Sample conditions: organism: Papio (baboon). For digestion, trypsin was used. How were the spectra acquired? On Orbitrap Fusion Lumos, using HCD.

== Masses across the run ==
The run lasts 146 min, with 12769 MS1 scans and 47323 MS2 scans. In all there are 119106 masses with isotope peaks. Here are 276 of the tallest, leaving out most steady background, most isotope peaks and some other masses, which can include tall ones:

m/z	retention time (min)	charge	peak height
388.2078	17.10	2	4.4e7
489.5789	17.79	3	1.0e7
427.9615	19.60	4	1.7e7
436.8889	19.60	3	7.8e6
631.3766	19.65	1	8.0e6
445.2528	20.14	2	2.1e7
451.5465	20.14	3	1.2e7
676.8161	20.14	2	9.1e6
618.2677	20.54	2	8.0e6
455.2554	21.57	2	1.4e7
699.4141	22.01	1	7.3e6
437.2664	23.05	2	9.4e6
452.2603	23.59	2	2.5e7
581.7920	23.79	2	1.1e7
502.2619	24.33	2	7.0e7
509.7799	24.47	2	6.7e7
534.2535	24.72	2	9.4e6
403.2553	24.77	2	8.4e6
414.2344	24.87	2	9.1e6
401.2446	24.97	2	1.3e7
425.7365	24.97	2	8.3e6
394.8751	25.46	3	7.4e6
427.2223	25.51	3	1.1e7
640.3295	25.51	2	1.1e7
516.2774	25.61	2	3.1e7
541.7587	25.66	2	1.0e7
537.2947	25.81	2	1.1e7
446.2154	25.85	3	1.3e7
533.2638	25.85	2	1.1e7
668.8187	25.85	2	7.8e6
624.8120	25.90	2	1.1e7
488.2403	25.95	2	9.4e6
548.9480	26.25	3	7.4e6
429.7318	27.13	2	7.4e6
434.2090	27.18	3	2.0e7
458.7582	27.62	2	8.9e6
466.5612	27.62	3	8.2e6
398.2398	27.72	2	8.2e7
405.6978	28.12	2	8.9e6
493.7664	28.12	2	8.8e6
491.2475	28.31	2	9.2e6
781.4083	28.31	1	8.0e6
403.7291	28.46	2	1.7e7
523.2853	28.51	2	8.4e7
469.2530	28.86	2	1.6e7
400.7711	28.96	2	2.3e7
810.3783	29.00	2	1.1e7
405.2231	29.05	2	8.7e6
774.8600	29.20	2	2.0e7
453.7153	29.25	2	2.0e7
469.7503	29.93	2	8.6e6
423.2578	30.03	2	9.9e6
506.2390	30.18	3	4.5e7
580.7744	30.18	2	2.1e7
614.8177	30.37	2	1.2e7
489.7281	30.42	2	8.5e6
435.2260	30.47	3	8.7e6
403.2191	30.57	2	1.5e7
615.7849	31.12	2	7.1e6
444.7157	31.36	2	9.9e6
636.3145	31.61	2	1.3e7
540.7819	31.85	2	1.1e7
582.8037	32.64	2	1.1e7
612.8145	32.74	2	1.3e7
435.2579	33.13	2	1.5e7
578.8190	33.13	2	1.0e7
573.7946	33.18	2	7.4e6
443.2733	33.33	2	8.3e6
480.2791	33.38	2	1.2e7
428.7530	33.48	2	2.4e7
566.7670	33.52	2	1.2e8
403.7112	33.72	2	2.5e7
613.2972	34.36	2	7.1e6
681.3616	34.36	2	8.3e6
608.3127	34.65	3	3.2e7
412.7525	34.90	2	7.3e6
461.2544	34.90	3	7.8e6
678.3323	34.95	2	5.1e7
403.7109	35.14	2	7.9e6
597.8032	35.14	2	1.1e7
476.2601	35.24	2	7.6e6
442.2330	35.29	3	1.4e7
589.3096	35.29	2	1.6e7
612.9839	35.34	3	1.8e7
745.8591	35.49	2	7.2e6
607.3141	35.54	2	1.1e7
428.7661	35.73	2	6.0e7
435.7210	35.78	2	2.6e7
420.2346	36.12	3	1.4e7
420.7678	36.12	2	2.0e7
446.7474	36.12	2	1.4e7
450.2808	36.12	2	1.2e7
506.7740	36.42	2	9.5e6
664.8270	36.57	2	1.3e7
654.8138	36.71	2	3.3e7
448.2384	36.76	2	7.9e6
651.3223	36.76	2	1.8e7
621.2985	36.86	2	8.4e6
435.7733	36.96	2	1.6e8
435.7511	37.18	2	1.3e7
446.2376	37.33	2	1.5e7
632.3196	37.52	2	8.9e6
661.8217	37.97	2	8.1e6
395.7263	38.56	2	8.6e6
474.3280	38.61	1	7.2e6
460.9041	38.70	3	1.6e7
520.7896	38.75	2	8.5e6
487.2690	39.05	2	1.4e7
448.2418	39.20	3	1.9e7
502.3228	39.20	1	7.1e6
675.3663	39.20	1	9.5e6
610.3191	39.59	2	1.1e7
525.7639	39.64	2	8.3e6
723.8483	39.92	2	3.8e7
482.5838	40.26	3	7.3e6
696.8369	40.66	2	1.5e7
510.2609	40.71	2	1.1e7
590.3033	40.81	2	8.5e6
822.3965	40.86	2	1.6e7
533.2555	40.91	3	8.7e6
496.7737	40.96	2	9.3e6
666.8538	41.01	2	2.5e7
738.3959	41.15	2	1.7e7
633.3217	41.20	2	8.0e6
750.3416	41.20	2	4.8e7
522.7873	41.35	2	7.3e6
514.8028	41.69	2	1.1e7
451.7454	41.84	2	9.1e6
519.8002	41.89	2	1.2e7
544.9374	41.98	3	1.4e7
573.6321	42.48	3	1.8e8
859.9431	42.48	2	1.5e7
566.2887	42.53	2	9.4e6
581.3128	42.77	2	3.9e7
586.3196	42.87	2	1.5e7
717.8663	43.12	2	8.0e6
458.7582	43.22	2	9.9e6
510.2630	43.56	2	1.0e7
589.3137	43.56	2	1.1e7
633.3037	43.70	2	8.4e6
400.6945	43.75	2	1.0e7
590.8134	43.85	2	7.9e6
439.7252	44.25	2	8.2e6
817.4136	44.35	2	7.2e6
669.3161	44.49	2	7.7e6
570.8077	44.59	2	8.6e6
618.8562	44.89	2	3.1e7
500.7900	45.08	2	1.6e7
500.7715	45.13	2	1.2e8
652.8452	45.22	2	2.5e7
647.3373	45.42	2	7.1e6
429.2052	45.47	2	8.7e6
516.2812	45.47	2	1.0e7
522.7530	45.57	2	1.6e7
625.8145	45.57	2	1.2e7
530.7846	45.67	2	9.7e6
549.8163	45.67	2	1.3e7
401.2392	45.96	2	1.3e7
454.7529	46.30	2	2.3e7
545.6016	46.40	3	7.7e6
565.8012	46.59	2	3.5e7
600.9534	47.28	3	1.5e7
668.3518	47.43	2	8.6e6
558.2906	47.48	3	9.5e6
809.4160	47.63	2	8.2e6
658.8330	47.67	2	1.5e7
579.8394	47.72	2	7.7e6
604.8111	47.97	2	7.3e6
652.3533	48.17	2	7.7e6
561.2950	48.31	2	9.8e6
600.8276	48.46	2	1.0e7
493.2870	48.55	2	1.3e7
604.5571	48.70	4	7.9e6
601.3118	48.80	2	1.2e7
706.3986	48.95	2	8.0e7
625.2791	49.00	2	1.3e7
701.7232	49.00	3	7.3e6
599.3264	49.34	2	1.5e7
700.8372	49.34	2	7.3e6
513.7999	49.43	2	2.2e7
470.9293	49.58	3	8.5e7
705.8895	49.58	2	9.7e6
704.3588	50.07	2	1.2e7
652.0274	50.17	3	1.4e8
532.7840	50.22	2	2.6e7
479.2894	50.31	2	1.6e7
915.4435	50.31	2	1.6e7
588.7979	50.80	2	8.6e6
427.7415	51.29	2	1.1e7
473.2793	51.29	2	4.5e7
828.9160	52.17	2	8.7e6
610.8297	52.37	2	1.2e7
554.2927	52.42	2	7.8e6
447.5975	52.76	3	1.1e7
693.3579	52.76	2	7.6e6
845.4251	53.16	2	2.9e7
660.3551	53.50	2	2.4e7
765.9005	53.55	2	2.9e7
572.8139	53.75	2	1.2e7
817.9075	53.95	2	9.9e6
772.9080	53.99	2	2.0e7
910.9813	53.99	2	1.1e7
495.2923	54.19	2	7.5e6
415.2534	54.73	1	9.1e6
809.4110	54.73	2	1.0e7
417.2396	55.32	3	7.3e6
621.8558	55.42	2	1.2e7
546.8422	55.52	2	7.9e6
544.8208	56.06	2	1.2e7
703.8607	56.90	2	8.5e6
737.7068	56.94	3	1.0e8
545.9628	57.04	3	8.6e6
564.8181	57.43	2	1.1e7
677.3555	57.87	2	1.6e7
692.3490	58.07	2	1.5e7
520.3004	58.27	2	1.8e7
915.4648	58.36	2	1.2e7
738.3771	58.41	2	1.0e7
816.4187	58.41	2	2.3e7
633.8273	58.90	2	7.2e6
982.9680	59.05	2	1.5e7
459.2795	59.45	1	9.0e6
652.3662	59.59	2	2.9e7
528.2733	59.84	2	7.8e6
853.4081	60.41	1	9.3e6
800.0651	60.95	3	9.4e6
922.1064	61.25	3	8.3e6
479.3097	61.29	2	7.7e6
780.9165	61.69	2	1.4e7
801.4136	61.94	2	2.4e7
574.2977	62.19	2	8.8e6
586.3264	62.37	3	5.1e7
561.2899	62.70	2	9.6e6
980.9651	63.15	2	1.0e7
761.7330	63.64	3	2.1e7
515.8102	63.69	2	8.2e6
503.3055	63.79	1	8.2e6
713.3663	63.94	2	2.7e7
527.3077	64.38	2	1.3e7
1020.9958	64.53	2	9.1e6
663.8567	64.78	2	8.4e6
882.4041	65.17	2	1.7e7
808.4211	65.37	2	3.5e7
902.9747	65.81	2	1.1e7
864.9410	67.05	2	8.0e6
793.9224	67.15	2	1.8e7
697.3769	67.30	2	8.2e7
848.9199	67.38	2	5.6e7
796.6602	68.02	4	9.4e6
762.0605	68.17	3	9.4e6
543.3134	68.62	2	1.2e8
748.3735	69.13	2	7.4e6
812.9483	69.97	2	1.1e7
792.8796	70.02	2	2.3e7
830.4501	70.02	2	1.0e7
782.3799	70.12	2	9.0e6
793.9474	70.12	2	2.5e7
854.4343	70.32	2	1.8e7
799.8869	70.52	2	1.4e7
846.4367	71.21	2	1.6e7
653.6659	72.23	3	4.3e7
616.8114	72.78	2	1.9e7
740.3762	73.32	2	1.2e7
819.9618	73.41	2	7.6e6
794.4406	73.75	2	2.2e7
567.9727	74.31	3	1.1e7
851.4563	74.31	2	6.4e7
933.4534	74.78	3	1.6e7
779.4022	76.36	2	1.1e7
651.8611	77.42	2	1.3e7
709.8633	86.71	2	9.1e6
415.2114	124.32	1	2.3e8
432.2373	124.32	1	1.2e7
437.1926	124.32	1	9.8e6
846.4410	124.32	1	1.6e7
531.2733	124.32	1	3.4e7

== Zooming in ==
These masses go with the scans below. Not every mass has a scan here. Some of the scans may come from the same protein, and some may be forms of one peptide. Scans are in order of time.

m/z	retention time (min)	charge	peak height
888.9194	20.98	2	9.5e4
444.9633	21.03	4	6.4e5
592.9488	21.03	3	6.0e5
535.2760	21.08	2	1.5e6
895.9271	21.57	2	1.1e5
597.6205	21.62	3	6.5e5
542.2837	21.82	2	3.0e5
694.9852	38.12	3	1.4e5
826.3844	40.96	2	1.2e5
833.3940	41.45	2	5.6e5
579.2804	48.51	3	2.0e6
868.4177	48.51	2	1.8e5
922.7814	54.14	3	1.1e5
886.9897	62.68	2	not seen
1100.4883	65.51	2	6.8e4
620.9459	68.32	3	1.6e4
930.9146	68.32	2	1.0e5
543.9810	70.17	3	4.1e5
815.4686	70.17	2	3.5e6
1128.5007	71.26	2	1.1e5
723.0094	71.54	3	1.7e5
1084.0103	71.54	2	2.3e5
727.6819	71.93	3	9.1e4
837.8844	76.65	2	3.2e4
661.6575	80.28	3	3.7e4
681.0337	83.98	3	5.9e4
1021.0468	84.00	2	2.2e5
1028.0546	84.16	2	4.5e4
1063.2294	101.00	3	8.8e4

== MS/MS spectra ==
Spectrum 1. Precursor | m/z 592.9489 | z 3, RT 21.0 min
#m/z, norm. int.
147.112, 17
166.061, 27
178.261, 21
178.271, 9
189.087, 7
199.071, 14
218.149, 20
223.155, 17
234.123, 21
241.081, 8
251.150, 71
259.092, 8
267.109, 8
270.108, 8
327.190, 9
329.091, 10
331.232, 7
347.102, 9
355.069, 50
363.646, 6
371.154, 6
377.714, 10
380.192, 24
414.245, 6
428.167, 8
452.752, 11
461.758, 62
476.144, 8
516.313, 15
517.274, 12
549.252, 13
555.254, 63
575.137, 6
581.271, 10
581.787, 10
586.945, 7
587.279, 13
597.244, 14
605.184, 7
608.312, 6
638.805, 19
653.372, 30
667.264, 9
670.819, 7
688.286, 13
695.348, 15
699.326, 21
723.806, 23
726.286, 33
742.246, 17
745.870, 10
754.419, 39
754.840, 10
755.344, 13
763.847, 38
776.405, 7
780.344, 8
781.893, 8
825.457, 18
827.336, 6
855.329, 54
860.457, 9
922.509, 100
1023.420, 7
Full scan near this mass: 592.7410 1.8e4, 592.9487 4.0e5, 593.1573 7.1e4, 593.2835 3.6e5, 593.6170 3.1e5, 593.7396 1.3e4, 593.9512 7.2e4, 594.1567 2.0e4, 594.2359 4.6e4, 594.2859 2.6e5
What each peak is:
147.11	y1
218.15	y2
223.16	a2
241.08	int. EE-H2O
251.15	b2
259.09	int. EE
267.11	int. HE
327.19	y6²⁺
329.09	int. EGC[+57.0215]-H2O
331.23	y3
347.10	int. EGC[+57.0215]
363.65	b6²⁺
377.71	y7²⁺
380.19	b3
428.17	b7²⁺
452.75	y9-H2O²⁺
461.76	y9²⁺
476.14	int. EGC[+57.0215]E
516.31	y5
517.27	y10-H2O²⁺
555.25	y15³⁺
586.95	p-H2O³⁺
587.28	p-H2O³⁺ 13C
597.24	b5
653.37	y6
670.82	y12²⁺
688.29	b12²⁺
699.33	y13²⁺
723.81	b13²⁺
726.29	b6
754.42	y7
754.84	y14-H2O²⁺
755.34	y14-H2O²⁺ 13C
763.85	y14²⁺
780.34	b14²⁺
825.46	y8
827.34	a7
855.33	b7
922.51	y9
1023.42	b9
Call: IHEGC[+57.0215]EEPATHNALAK
Reliability: 99%

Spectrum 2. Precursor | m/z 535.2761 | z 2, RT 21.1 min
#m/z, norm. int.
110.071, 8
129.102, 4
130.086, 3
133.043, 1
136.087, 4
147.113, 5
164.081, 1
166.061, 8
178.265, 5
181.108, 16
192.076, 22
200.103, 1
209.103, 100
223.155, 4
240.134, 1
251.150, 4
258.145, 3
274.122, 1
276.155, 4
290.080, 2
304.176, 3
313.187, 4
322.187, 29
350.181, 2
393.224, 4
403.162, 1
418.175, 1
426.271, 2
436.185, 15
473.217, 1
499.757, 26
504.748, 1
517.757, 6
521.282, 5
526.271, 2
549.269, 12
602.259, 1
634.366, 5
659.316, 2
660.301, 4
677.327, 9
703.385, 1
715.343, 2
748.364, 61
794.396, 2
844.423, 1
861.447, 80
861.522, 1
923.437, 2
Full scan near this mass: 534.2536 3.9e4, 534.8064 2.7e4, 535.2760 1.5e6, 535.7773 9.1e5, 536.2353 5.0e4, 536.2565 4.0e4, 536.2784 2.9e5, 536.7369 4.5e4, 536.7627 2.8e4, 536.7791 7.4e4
What each peak is:
110.07	immonium H
129.10	y1-H2O
130.09	y1-NH3
133.04	immonium C(cam)
147.11	y1
181.11	a2
200.10	int. AQ
209.10	b2
223.16	int. HI-CO
251.15	int. HI
258.15	y2-H2O
274.12	int. LC[+57.0215]
276.16	y2
290.08	int. C[+57.0215]E
304.18	b3-H2O
313.19	int. IAQ
322.19	b3
393.22	b4
403.16	int. LC[+57.0215]E
418.18	y3-H2O
426.27	int. IAQL
436.19	y3
473.22	int. AQLC[+57.0215]
499.76	y8²⁺
521.28	b5
526.27	p-H2O²⁺
549.27	y4
634.37	b6
659.32	y5-H2O
660.30	y5-NH3
677.33	y5
748.36	y6
794.40	b7
844.42	y7-NH3
861.45	y7
923.44	b8
Call: AHIAQLC[+57.0215]EK
Reliability: 99%

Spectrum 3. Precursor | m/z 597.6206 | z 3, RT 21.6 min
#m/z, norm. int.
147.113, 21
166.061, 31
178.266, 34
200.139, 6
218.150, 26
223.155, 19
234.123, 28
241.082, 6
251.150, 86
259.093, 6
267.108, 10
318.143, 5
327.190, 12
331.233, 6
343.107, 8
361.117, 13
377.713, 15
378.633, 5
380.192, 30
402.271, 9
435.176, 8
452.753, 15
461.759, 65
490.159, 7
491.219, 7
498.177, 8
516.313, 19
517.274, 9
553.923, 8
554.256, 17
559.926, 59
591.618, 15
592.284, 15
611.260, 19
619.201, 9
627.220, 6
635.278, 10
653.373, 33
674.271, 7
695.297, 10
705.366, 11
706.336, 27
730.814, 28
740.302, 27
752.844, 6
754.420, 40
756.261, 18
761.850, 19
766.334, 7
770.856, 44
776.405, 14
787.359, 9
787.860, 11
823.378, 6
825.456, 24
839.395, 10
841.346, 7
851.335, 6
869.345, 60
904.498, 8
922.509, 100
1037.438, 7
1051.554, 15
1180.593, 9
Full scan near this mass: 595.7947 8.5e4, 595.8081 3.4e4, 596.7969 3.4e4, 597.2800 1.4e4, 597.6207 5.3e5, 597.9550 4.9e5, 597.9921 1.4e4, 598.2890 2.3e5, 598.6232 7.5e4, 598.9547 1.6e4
Relative to scan 1, this peptide measures about 14.02 Da heavier. Recurring here: that scan's y5, y6, y6²⁺, y7, y7²⁺, y8, y9 and y9²⁺. Moved by the same mass, divided by the ion's charge: scan 1's b5 to 611.26, b6 to 740.30, b7 to 869.35, b7²⁺ to 435.18, b9 to 1037.44.
What each peak is:
147.11	y1
200.14	y2-H2O
218.15	y2
223.16	a2
241.08	int. EE-H2O
251.15	b2
259.09	int. EE
267.11	int. HE
327.19	y6²⁺
331.23	y3
343.11	int. EGC[+71.0371]-H2O
361.12	int. EGC[+71.0371]
377.71	y7²⁺
380.19	b3
402.27	y4
435.18	b7²⁺
452.75	y9-H2O²⁺
461.76	y9²⁺
490.16	int. EGC[+71.0371]E
498.18	int. HEGC[+71.0371]
516.31	y5
517.27	y10-H2O²⁺
559.93	y15³⁺
591.62	p-H2O³⁺
592.28	int. PATHNA
611.26	b5
653.37	y6
695.30	b12²⁺
706.34	y13²⁺
730.81	b13²⁺
740.30	b6
754.42	y7
761.85	y14-H2O²⁺
770.86	y14²⁺
787.36	b14²⁺
787.86	b14²⁺ 13C
825.46	y8
841.35	a7
851.34	b7-H2O
869.35	b7
904.50	y9-H2O
922.51	y9
1037.44	b9
1051.55	y10
1180.59	y11
Call: IHEGC[+71.0371]EEPATHNALAK
Reliability: 75%

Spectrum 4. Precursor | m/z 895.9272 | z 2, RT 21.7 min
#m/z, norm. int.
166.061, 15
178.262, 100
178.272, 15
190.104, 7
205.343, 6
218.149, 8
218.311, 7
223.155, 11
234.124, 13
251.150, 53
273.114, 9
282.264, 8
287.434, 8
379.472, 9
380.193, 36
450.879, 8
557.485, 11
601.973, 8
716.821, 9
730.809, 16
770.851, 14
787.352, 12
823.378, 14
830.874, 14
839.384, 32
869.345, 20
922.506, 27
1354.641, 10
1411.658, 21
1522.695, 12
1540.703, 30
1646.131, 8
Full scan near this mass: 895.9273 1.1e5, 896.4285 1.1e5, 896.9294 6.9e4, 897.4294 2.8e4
What each peak is:
218.15	y2
223.16	a2
251.15	b2
380.19	b3
730.81	b13²⁺
770.85	y14²⁺
787.35	b14²⁺
830.87	y15-NH3²⁺
839.38	y15²⁺
869.35	b7
922.51	y9
1354.64	y12
1411.66	y13
1522.70	y14-H2O
1540.70	y14
Call: IHEGC[+57.0215]E[+14.0157]EPATHNALAK
Reliability: 20%
Could also be: IHEGC[+57.0215]EE[+14.0157]PATHNALAK - 20%
Positional isomers that this scan does not fully resolve.

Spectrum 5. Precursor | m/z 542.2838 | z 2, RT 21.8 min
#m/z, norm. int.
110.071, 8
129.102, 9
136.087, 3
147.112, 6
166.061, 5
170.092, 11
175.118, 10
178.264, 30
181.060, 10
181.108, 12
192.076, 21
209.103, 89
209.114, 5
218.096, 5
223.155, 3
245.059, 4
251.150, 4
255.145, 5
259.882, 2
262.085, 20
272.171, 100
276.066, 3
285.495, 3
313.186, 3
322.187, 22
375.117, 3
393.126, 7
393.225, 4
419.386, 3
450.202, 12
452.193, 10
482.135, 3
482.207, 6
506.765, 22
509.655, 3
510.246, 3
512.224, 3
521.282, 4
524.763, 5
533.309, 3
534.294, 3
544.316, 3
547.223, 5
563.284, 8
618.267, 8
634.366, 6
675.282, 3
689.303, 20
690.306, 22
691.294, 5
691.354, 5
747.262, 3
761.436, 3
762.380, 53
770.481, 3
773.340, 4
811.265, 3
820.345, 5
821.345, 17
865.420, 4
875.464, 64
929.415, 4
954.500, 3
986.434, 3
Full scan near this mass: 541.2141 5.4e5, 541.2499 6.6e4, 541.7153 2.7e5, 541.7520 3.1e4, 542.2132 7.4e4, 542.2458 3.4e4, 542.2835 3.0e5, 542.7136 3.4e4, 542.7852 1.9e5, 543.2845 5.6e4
Compared with scan 2, the neutral mass is about 14.02 Da heavier. Recurring here: that scan's b2, b3, b4, b5, b6 and y1. Moved by the same mass, divided by the ion's charge: that scan's y3 to 450.20, y4 to 563.28, y6 to 762.38, y7 to 875.46, y8²⁺ to 506.77.
What each peak is:
110.07	immonium H
129.10	y1-H2O
147.11	y1
181.11	a2
209.10	b2
223.16	int. HI-CO
251.15	int. HI
313.19	int. IAQ
322.19	b3
393.23	b4
450.20	y3
506.77	y8²⁺
521.28	b5
563.28	y4
634.37	b6
762.38	y6
875.46	y7
Call: AHIAQLC[+57.0215]E[+14.0157]K
Reliability: 90%

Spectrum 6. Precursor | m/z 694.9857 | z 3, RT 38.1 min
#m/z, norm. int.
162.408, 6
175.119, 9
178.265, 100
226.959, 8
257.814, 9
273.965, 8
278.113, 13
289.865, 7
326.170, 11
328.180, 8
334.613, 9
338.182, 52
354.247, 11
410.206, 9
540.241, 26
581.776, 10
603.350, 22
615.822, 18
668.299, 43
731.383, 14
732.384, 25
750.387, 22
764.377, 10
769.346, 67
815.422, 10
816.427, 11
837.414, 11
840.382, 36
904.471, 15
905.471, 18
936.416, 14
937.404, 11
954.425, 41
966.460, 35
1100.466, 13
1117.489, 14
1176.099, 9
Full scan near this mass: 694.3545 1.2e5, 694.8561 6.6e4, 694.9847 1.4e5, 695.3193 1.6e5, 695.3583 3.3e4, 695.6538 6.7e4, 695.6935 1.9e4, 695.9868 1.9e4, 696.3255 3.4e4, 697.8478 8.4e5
What each peak is:
175.12	y1
278.11	int. YN
338.18	y2
410.21	b7-H2O²⁺
540.24	y4
603.35	b5
668.30	y5
750.39	b6
769.35	y6
837.41	b7
840.38	y7
936.42	y8-H2O
937.40	y8-NH3
954.43	y8
966.46	b8
1100.47	y9-NH3
1117.49	y9
Call: KFVEVM[+15.9949]SEYNATQSDYR
Reliability: 99%

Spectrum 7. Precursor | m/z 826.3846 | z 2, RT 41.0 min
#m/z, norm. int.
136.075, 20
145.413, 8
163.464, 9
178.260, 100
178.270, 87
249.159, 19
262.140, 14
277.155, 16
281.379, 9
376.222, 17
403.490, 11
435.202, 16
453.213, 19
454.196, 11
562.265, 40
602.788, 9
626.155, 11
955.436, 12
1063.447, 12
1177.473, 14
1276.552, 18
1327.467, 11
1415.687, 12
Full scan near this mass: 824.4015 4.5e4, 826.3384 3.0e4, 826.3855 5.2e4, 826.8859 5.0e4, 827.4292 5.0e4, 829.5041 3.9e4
What each peak is:
136.08	immonium Y
249.16	a2
277.16	b2
376.22	b3
562.27	y5
1063.45	y10
1177.47	y11
1276.55	y12
Call: YLVVNADEGEPGTC[+57.0215]K
Reliability: 90%

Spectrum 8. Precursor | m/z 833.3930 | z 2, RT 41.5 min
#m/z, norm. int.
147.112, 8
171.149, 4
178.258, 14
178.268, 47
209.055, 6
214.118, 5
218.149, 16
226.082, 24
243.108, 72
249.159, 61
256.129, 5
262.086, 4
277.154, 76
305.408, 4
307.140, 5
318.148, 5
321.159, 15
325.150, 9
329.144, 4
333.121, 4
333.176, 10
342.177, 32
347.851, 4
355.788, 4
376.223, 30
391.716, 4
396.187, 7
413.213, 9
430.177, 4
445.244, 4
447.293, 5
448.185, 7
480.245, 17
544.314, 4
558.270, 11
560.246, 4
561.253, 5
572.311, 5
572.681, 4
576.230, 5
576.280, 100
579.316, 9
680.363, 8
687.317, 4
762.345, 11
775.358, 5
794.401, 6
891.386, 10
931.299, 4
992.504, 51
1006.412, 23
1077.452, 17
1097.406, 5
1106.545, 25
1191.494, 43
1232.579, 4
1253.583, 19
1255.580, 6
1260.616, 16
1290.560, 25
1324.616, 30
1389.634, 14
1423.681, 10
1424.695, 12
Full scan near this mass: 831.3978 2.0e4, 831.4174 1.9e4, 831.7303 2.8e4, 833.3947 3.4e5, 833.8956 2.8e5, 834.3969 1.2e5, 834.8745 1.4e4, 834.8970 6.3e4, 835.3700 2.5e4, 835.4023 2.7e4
Compared with scan 7, this peptide measures about 14.02 Da heavier. Recurring here: that scan's b2 and b3. Shifted by that mass: that scan's y5 to 576.28, y10 to 1077.45, y11 to 1191.49, y12 to 1290.56.
What each peak is:
147.11	y1
214.12	int. VN
249.16	a2
256.13	int. PGT
277.15	b2
321.16	y2
333.12	int. GTC[+71.0371]
376.22	b3
430.18	int. PGTC[+71.0371]
558.27	y5-H2O
572.31	b5-NH3
576.28	y5
687.32	y6-H2O
762.35	y7
891.39	y8
1006.41	y9
1077.45	y10
1191.49	y11
1290.56	y12
1389.63	y13
Call: YLVVNADEGEPGTC[+71.0371]K
Reliability: 75%

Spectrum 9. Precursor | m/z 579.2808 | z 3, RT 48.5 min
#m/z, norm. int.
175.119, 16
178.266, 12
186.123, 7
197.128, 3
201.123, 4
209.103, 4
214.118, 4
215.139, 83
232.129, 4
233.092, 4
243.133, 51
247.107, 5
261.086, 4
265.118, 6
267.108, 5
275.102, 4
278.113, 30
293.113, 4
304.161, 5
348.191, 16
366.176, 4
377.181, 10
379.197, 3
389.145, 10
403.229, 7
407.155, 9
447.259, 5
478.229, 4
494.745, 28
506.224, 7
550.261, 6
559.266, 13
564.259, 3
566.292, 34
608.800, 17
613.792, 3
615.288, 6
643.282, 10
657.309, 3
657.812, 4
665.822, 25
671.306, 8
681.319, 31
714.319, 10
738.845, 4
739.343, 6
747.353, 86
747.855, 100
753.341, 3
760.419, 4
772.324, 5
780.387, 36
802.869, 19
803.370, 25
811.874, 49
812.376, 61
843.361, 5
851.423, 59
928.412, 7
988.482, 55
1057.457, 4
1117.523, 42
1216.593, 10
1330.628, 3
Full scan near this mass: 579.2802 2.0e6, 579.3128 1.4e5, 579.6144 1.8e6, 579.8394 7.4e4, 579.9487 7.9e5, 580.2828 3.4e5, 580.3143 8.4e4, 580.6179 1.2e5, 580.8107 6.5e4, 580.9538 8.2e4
What each peak is:
175.12	y1
186.12	int. NV-CO
209.10	int. HA
214.12	int. NV
215.14	a2
243.13	b2
265.12	int. EY-CO
267.11	int. EH
275.10	int. EY-H2O
278.11	int. YN
293.11	int. EY
304.16	y2
366.18	int. VEH
377.18	int. YNV
389.15	int. EYN-H2O
403.23	y3
407.16	int. EYN
494.75	y8²⁺
506.22	int. EYNV
550.26	y9-H2O²⁺
559.27	y9²⁺
566.29	y4
608.80	y10²⁺
657.31	y11-NH3²⁺
657.81	y11-NH3²⁺ 13C
665.82	y11²⁺
681.32	y5
738.85	y12-NH3²⁺
739.34	y12-NH3²⁺ 13C
747.35	y12²⁺
747.86	y12²⁺ 13C
780.39	y6
802.87	y13-H2O²⁺
803.37	y13-H2O²⁺ 13C
811.87	y13²⁺
812.38	y13²⁺ 13C
851.42	y7
988.48	y8
1117.52	y9
1216.59	y10
1330.63	y11
Call: IEYNVEHAVDYVER
Reliability: 99%

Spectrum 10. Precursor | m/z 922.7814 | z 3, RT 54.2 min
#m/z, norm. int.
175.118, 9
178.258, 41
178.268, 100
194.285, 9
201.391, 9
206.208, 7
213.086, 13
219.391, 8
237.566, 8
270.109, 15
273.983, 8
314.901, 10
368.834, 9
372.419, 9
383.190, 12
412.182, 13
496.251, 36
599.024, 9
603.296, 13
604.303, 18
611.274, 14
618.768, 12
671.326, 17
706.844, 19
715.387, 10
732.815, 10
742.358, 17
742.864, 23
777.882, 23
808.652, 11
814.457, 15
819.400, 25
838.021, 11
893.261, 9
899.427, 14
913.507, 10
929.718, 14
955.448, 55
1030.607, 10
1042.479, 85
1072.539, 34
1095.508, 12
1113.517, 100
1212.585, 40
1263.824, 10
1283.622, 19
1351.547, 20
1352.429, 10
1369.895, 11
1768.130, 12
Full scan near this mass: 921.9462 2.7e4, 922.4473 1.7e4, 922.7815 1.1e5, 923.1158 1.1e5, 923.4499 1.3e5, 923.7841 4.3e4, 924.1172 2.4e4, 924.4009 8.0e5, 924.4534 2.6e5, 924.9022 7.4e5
What each peak is:
175.12	y1
213.09	int. PD
270.11	int. PDG
412.18	int. PDGAA
496.25	y4
611.27	y5
671.33	b13²⁺
706.84	b14²⁺
715.39	b7
742.36	b15²⁺
742.86	b15²⁺ 13C
777.88	b16²⁺
814.46	b8
955.45	y9
1042.48	y10
1072.54	b10
1095.51	y11-H2O
1113.52	y11
1212.59	y12
1283.62	y13
Call: GPVPQHVVEEPDGAAAVASGSSLDSFSR
Reliability: 90%

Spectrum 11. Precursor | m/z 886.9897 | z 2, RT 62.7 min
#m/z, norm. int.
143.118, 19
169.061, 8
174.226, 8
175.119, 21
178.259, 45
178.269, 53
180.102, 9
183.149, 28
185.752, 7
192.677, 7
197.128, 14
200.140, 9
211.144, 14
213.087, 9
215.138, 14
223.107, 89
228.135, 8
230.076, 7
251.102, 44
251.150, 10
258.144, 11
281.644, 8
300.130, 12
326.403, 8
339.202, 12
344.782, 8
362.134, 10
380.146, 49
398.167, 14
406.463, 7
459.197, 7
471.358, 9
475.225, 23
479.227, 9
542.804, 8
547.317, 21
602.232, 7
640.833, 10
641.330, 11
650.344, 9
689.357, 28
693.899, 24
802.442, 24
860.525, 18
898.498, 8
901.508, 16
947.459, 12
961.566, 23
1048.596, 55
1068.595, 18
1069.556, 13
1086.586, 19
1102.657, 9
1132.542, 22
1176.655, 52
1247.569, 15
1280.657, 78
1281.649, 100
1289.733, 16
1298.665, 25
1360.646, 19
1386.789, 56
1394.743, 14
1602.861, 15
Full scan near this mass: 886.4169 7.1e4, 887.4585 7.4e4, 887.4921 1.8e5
What each peak is:
143.12	a2
175.12	y1
258.14	b3
339.20	int. PIQ
547.32	y5
693.90	y13²⁺
860.53	y8
961.57	y9
1048.60	y10
1176.66	y11
1289.73	y12
1386.79	y13
1602.86	y15
Call: AVSEPIQSTSLIGTLTR
Reliability: 99%

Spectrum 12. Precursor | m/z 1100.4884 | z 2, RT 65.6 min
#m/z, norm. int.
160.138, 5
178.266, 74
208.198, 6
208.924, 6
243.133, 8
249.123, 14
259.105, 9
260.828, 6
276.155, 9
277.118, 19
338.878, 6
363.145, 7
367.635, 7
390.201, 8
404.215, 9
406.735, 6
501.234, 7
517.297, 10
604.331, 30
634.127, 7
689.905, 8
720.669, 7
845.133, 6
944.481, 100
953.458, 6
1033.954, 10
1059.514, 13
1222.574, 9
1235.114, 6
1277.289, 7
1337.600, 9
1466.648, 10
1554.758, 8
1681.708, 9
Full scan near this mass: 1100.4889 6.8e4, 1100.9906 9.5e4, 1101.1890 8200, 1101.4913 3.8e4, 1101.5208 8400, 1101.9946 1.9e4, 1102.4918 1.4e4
What each peak is:
243.13	int. LE
249.12	a2
259.11	b2-H2O
276.16	y2
277.12	b2
390.20	b3
404.22	y3
501.23	b4-H2O
517.30	y4
604.33	y5
944.48	y8
1059.51	y9
1222.57	y10
1337.60	y11
1466.65	y12
Call: EFLESQEDYDPGWSLQEK
Reliability: 99%

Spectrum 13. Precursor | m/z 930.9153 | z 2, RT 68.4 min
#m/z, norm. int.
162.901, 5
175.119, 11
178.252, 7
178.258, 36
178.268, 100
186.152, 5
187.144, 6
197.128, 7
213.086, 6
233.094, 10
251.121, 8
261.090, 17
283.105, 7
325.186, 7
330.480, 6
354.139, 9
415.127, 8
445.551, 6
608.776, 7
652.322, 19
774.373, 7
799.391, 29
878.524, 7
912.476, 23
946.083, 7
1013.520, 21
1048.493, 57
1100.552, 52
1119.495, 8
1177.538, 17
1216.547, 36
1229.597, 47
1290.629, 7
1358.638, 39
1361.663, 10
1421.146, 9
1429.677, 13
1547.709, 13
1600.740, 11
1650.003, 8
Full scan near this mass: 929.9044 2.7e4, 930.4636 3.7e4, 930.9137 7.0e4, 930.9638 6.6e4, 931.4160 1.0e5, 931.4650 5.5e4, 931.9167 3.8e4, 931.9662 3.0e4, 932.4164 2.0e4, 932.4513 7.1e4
What each peak is:
175.12	y1
233.09	a2
261.09	b2
415.13	b4-NH3
652.32	y5
799.39	y6
912.48	y7
1013.52	y8
1100.55	y9
1229.60	y10
1358.64	y11
1429.68	y12
1600.74	y14
Call: MEGNAEESTLFC[+57.0215]FAVR
Reliability: 99%

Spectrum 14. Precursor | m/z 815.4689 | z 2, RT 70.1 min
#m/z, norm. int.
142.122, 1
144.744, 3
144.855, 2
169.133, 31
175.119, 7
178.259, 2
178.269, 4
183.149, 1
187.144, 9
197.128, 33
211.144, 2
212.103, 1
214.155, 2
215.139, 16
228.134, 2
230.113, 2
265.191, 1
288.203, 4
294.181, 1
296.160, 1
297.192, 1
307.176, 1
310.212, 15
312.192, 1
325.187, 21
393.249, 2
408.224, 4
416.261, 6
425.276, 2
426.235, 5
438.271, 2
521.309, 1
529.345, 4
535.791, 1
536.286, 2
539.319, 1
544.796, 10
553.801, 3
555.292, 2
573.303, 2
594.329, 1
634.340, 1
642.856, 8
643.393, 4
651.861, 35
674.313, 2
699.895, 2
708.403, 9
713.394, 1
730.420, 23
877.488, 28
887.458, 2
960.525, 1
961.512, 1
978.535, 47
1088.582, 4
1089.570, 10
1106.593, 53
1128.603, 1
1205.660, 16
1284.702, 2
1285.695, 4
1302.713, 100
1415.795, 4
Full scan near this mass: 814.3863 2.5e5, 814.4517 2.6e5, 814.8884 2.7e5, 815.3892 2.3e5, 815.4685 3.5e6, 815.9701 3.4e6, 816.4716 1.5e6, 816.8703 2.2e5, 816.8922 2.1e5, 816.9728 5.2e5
What each peak is:
175.12	y1
183.15	int. IP-CO
187.14	a2
197.13	b2-H2O
211.14	int. IP
212.10	int. QT-H2O
215.14	b2
228.13	int. VQ
230.11	int. QT
288.20	y2
294.18	int. TIP-H2O
310.21	b3-H2O
312.19	int. TIP
325.19	int. PVQ
416.26	y3
425.28	b4
426.24	int. PVQT
438.27	int. IPVQ
529.35	y4
544.80	y9-H2O²⁺
553.80	y9²⁺
573.30	int. PVQTF
594.33	y10-H2O²⁺
642.86	y11-H2O²⁺
643.39	y5
651.86	y11²⁺
699.90	y12-NH3²⁺
708.40	y12²⁺
713.39	y6-NH3
730.42	y6
877.49	y7
960.53	y8-H2O
961.51	y8-NH3
978.54	y8
1088.58	y9-H2O
1089.57	y9-NH3
1106.59	y9
1205.66	y10
1284.70	y11-H2O
1285.70	y11-NH3
1302.71	y11
1415.80	y12
Call: ITIPVQTFSNLQIR
Reliability: 99%

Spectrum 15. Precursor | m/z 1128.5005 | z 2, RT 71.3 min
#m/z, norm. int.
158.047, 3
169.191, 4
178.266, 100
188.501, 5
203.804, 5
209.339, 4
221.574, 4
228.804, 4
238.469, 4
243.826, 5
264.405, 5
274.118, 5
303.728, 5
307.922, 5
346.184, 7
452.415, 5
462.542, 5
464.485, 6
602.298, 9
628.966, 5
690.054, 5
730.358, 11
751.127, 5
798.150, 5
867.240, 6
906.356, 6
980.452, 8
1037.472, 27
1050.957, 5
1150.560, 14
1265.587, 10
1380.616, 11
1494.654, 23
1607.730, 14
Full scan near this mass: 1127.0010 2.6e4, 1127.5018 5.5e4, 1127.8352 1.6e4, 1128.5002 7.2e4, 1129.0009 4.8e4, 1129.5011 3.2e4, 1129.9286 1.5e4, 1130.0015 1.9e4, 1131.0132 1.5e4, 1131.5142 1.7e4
What each peak is:
346.18	y3
602.30	y6
730.36	y7
980.45	y9
1037.47	y10
1150.56	y11
1265.59	y12
1380.62	y13
1494.65	y14
1607.73	y15
Call: AFEDWLNDDLGSYQGAQGNR
Reliability: 99%

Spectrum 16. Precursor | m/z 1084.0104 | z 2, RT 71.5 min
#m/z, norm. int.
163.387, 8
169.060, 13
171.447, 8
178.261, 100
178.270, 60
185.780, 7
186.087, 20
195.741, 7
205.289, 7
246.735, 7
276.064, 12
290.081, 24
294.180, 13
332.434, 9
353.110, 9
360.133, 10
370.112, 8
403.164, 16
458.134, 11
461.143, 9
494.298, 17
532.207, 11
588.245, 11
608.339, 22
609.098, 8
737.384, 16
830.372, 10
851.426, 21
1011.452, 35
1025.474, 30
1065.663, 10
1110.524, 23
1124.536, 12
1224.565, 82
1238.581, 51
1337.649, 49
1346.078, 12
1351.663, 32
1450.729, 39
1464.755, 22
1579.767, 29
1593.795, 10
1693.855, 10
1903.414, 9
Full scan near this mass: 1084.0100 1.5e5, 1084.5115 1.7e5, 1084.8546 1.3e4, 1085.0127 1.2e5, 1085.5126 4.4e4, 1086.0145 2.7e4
What each peak is:
169.06	b2-NH3
186.09	b2
294.18	y2
461.14	b4
494.30	y4
608.34	y5
737.38	y6
851.43	y7
1011.45	y8
1110.52	y9
1238.58	y10
1351.66	y11
1464.76	y12
1593.80	y13
Call: GQC[+57.0215]DLELIQVC[+57.0215]NENSLFK
Reliability: 99%

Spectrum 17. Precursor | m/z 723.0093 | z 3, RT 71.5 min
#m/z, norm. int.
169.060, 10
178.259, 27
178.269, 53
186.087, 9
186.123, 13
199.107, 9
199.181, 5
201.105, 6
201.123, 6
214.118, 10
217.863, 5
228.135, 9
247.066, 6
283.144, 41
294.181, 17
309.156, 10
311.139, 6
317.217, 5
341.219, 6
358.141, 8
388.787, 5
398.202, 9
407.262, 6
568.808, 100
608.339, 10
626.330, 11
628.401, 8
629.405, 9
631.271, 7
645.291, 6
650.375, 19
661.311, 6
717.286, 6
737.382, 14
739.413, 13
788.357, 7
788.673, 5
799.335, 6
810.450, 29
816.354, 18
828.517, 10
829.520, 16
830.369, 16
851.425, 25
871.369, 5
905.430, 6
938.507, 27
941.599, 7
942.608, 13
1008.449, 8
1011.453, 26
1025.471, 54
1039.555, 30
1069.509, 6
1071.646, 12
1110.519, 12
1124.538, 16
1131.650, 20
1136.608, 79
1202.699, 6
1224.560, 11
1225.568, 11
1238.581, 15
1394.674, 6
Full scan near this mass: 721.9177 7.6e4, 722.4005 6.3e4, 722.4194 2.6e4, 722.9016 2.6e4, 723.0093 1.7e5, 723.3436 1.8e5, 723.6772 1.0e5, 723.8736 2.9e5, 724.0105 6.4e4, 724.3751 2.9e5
Same neutral mass as scan 16, at another charge and at about the same time. Shared peaks include that scan's b2, y2, y5, y6, y7, y8, y9 and y10.
What each peak is:
169.06	b2-NH3
186.09	b2
294.18	y2
407.26	y3
608.34	y5
661.31	y16³⁺
737.38	y6
788.36	a7
799.34	b7-NH3
816.35	b7
851.43	y7
1011.45	y8
1110.52	y9
1238.58	y10
Call: GQC[+57.0215]DLELIQVC[+57.0215]NENSLFK
Reliability: 99%

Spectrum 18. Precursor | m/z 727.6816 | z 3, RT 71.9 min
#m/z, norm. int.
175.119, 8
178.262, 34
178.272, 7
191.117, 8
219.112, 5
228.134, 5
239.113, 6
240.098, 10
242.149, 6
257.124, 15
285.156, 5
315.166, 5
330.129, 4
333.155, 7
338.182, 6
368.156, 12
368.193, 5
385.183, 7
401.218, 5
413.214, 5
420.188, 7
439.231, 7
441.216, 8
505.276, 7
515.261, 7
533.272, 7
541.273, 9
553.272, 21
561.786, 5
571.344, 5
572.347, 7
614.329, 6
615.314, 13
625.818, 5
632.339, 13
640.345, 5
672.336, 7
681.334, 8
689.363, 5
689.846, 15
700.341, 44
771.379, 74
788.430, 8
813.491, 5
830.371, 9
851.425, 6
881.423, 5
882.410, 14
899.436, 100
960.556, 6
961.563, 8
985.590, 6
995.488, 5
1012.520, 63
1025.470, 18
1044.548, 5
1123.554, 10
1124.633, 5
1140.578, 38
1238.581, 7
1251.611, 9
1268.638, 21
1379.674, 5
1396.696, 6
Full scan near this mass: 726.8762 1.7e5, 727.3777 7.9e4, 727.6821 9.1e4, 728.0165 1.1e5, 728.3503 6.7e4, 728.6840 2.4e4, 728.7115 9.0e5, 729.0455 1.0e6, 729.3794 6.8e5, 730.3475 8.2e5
What each peak is: none
Call: no confident match

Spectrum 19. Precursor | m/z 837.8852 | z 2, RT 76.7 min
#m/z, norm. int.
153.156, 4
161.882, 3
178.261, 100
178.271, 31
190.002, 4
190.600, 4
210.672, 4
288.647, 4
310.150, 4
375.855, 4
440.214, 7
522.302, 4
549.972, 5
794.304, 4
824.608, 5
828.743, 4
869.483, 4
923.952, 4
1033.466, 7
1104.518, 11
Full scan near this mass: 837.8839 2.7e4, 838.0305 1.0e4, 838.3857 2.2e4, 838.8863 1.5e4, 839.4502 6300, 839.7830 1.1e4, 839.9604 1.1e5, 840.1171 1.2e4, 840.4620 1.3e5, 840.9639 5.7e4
What each peak is:
440.21	b4
1033.47	y9
1104.52	y10
Call: [-17.0265]-QISQMADDTVAELDR
Reliability: 60%

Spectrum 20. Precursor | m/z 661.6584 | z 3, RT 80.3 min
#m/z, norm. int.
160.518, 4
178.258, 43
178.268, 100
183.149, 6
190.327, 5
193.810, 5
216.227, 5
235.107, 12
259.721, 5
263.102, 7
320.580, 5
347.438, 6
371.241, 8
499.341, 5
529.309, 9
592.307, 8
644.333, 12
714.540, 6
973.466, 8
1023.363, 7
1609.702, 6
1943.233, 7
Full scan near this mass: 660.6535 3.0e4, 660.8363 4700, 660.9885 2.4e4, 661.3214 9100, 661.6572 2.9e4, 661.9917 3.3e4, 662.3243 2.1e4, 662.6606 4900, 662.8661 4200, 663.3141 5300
What each peak is:
235.11	a2
263.10	b2
371.24	y3
529.31	y5
592.31	y11²⁺
644.33	y6
973.47	y9
Call: DFFNYLPLSNQDSAPVR
Reliability: 90%

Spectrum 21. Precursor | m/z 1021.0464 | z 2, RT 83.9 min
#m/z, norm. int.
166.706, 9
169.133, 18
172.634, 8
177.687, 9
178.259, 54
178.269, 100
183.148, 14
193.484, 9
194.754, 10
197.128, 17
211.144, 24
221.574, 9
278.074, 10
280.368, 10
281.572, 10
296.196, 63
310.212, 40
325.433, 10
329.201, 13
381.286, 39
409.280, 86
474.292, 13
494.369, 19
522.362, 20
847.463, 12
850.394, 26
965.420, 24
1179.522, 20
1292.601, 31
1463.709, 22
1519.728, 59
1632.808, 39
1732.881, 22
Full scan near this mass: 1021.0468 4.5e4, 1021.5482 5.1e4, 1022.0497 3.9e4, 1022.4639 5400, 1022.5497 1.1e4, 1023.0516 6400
What each peak is:
169.13	int. PV-CO
183.15	a2
197.13	int. PV
211.14	b2
296.20	int. PVV
310.21	b3
381.29	a4
409.28	b4
474.29	y4
494.37	a5
522.36	b5
850.39	y7
965.42	y8
1179.52	y10
1292.60	y11
1519.73	y14
1632.81	y15
Call: LPVVIGGLLDVDC[+57.0215]SEDVIK
Reliability: 99%

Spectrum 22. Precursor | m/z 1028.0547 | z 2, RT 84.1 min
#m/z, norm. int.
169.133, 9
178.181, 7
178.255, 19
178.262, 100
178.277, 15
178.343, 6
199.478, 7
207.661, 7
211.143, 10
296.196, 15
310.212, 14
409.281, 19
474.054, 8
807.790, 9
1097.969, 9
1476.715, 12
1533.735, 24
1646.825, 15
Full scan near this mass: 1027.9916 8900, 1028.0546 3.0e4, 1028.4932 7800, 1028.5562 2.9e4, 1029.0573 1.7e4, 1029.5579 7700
What each peak is: none
Call: unassigned

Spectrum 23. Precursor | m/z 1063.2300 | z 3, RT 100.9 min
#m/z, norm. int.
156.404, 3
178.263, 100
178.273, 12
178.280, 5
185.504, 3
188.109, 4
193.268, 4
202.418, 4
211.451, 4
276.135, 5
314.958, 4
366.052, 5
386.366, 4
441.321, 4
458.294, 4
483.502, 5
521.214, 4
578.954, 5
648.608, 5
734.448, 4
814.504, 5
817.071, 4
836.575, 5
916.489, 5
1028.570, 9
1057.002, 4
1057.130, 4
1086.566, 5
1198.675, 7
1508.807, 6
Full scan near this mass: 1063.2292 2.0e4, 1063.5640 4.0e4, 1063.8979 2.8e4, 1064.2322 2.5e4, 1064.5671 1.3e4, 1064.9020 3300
What each peak is:
276.14	b2
1028.57	y9
1198.68	y11
1508.81	y13
Call: FQSVPAQPGQTSPLLQYFGILLDQGQLNK
Reliability: 60%

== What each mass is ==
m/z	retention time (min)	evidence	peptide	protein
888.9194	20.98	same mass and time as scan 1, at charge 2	IHEGC[+57.0215]EEPATHNALAK	CLTC
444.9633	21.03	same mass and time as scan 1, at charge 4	IHEGC[+57.0215]EEPATHNALAK	CLTC
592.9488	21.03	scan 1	IHEGC[+57.0215]EEPATHNALAK	CLTC
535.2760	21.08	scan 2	AHIAQLC[+57.0215]EK	CLTC
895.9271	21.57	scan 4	IHEGC[+57.0215]E[+14.0157]EPATHNALAK (only a guess)	CLTC, if the peptide is right
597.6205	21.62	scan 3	IHEGC[+71.0371]EEPATHNALAK (uncertain)	CLTC, if the peptide is right
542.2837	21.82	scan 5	AHIAQLC[+57.0215]E[+14.0157]K	CLTC
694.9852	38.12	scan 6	KFVEVM[+15.9949]SEYNATQSDYR	STX1A
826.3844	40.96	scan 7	YLVVNADEGEPGTC[+57.0215]K	NDUFV1
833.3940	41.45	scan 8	YLVVNADEGEPGTC[+71.0371]K (uncertain)	NDUFV1, if the peptide is right
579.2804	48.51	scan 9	IEYNVEHAVDYVER	STX1A
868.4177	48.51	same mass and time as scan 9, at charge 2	IEYNVEHAVDYVER	STX1A
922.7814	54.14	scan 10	GPVPQHVVEEPDGAAAVASGSSLDSFSR	PRRT3
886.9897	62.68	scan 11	AVSEPIQSTSLIGTLTR	PPP1R21
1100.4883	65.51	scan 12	EFLESQEDYDPGWSLQEK	ARFGAP1
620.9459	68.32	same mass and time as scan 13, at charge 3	MEGNAEESTLFC[+57.0215]FAVR	CLTC
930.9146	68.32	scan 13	MEGNAEESTLFC[+57.0215]FAVR	CLTC
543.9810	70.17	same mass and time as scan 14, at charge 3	ITIPVQTFSNLQIR	GFAP
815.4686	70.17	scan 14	ITIPVQTFSNLQIR	GFAP
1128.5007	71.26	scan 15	AFEDWLNDDLGSYQGAQGNR	ARFGAP1
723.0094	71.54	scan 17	GQC[+57.0215]DLELIQVC[+57.0215]NENSLFK	a variant or close relative of CLTC
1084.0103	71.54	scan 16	GQC[+57.0215]DLELIQVC[+57.0215]NENSLFK	a variant or close relative of CLTC
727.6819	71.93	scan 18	unknown	-
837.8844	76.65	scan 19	[-17.0265]-QISQMADDTVAELDR (uncertain)	MRRF, if the peptide is right
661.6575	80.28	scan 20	DFFNYLPLSNQDSAPVR	PCCB
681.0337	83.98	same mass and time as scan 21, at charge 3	LPVVIGGLLDVDC[+57.0215]SEDVIK	CLTC
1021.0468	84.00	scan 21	LPVVIGGLLDVDC[+57.0215]SEDVIK	CLTC
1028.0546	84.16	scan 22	unknown	-
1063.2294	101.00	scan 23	FQSVPAQPGQTSPLLQYFGILLDQGQLNK (uncertain)	CLTC, if the peptide is right

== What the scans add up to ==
- Scans 1, 2, 5, 13, 16, 17 and 21: 5 peptides of Clathrin heavy chain (CLTC, A0A096P4W8, Papio anubis) or of its close relatives. Scans 3, 4 and 23 may belong here too.
- Scans 6 and 9: 2 peptides of Syntaxin-1A (STX1A, A0A096MXE1, Papio anubis). These scans cover residues 126-142 and 233-246 of its 288 residues.
- Scans 12 and 15: 2 peptides of ADP-ribosylation factor GTPase-activating protein 1 (ARFGAP1, A0A2I3MLM4, Papio anubis). These scans cover residues 85-102 and 163-182 of its 416 residues.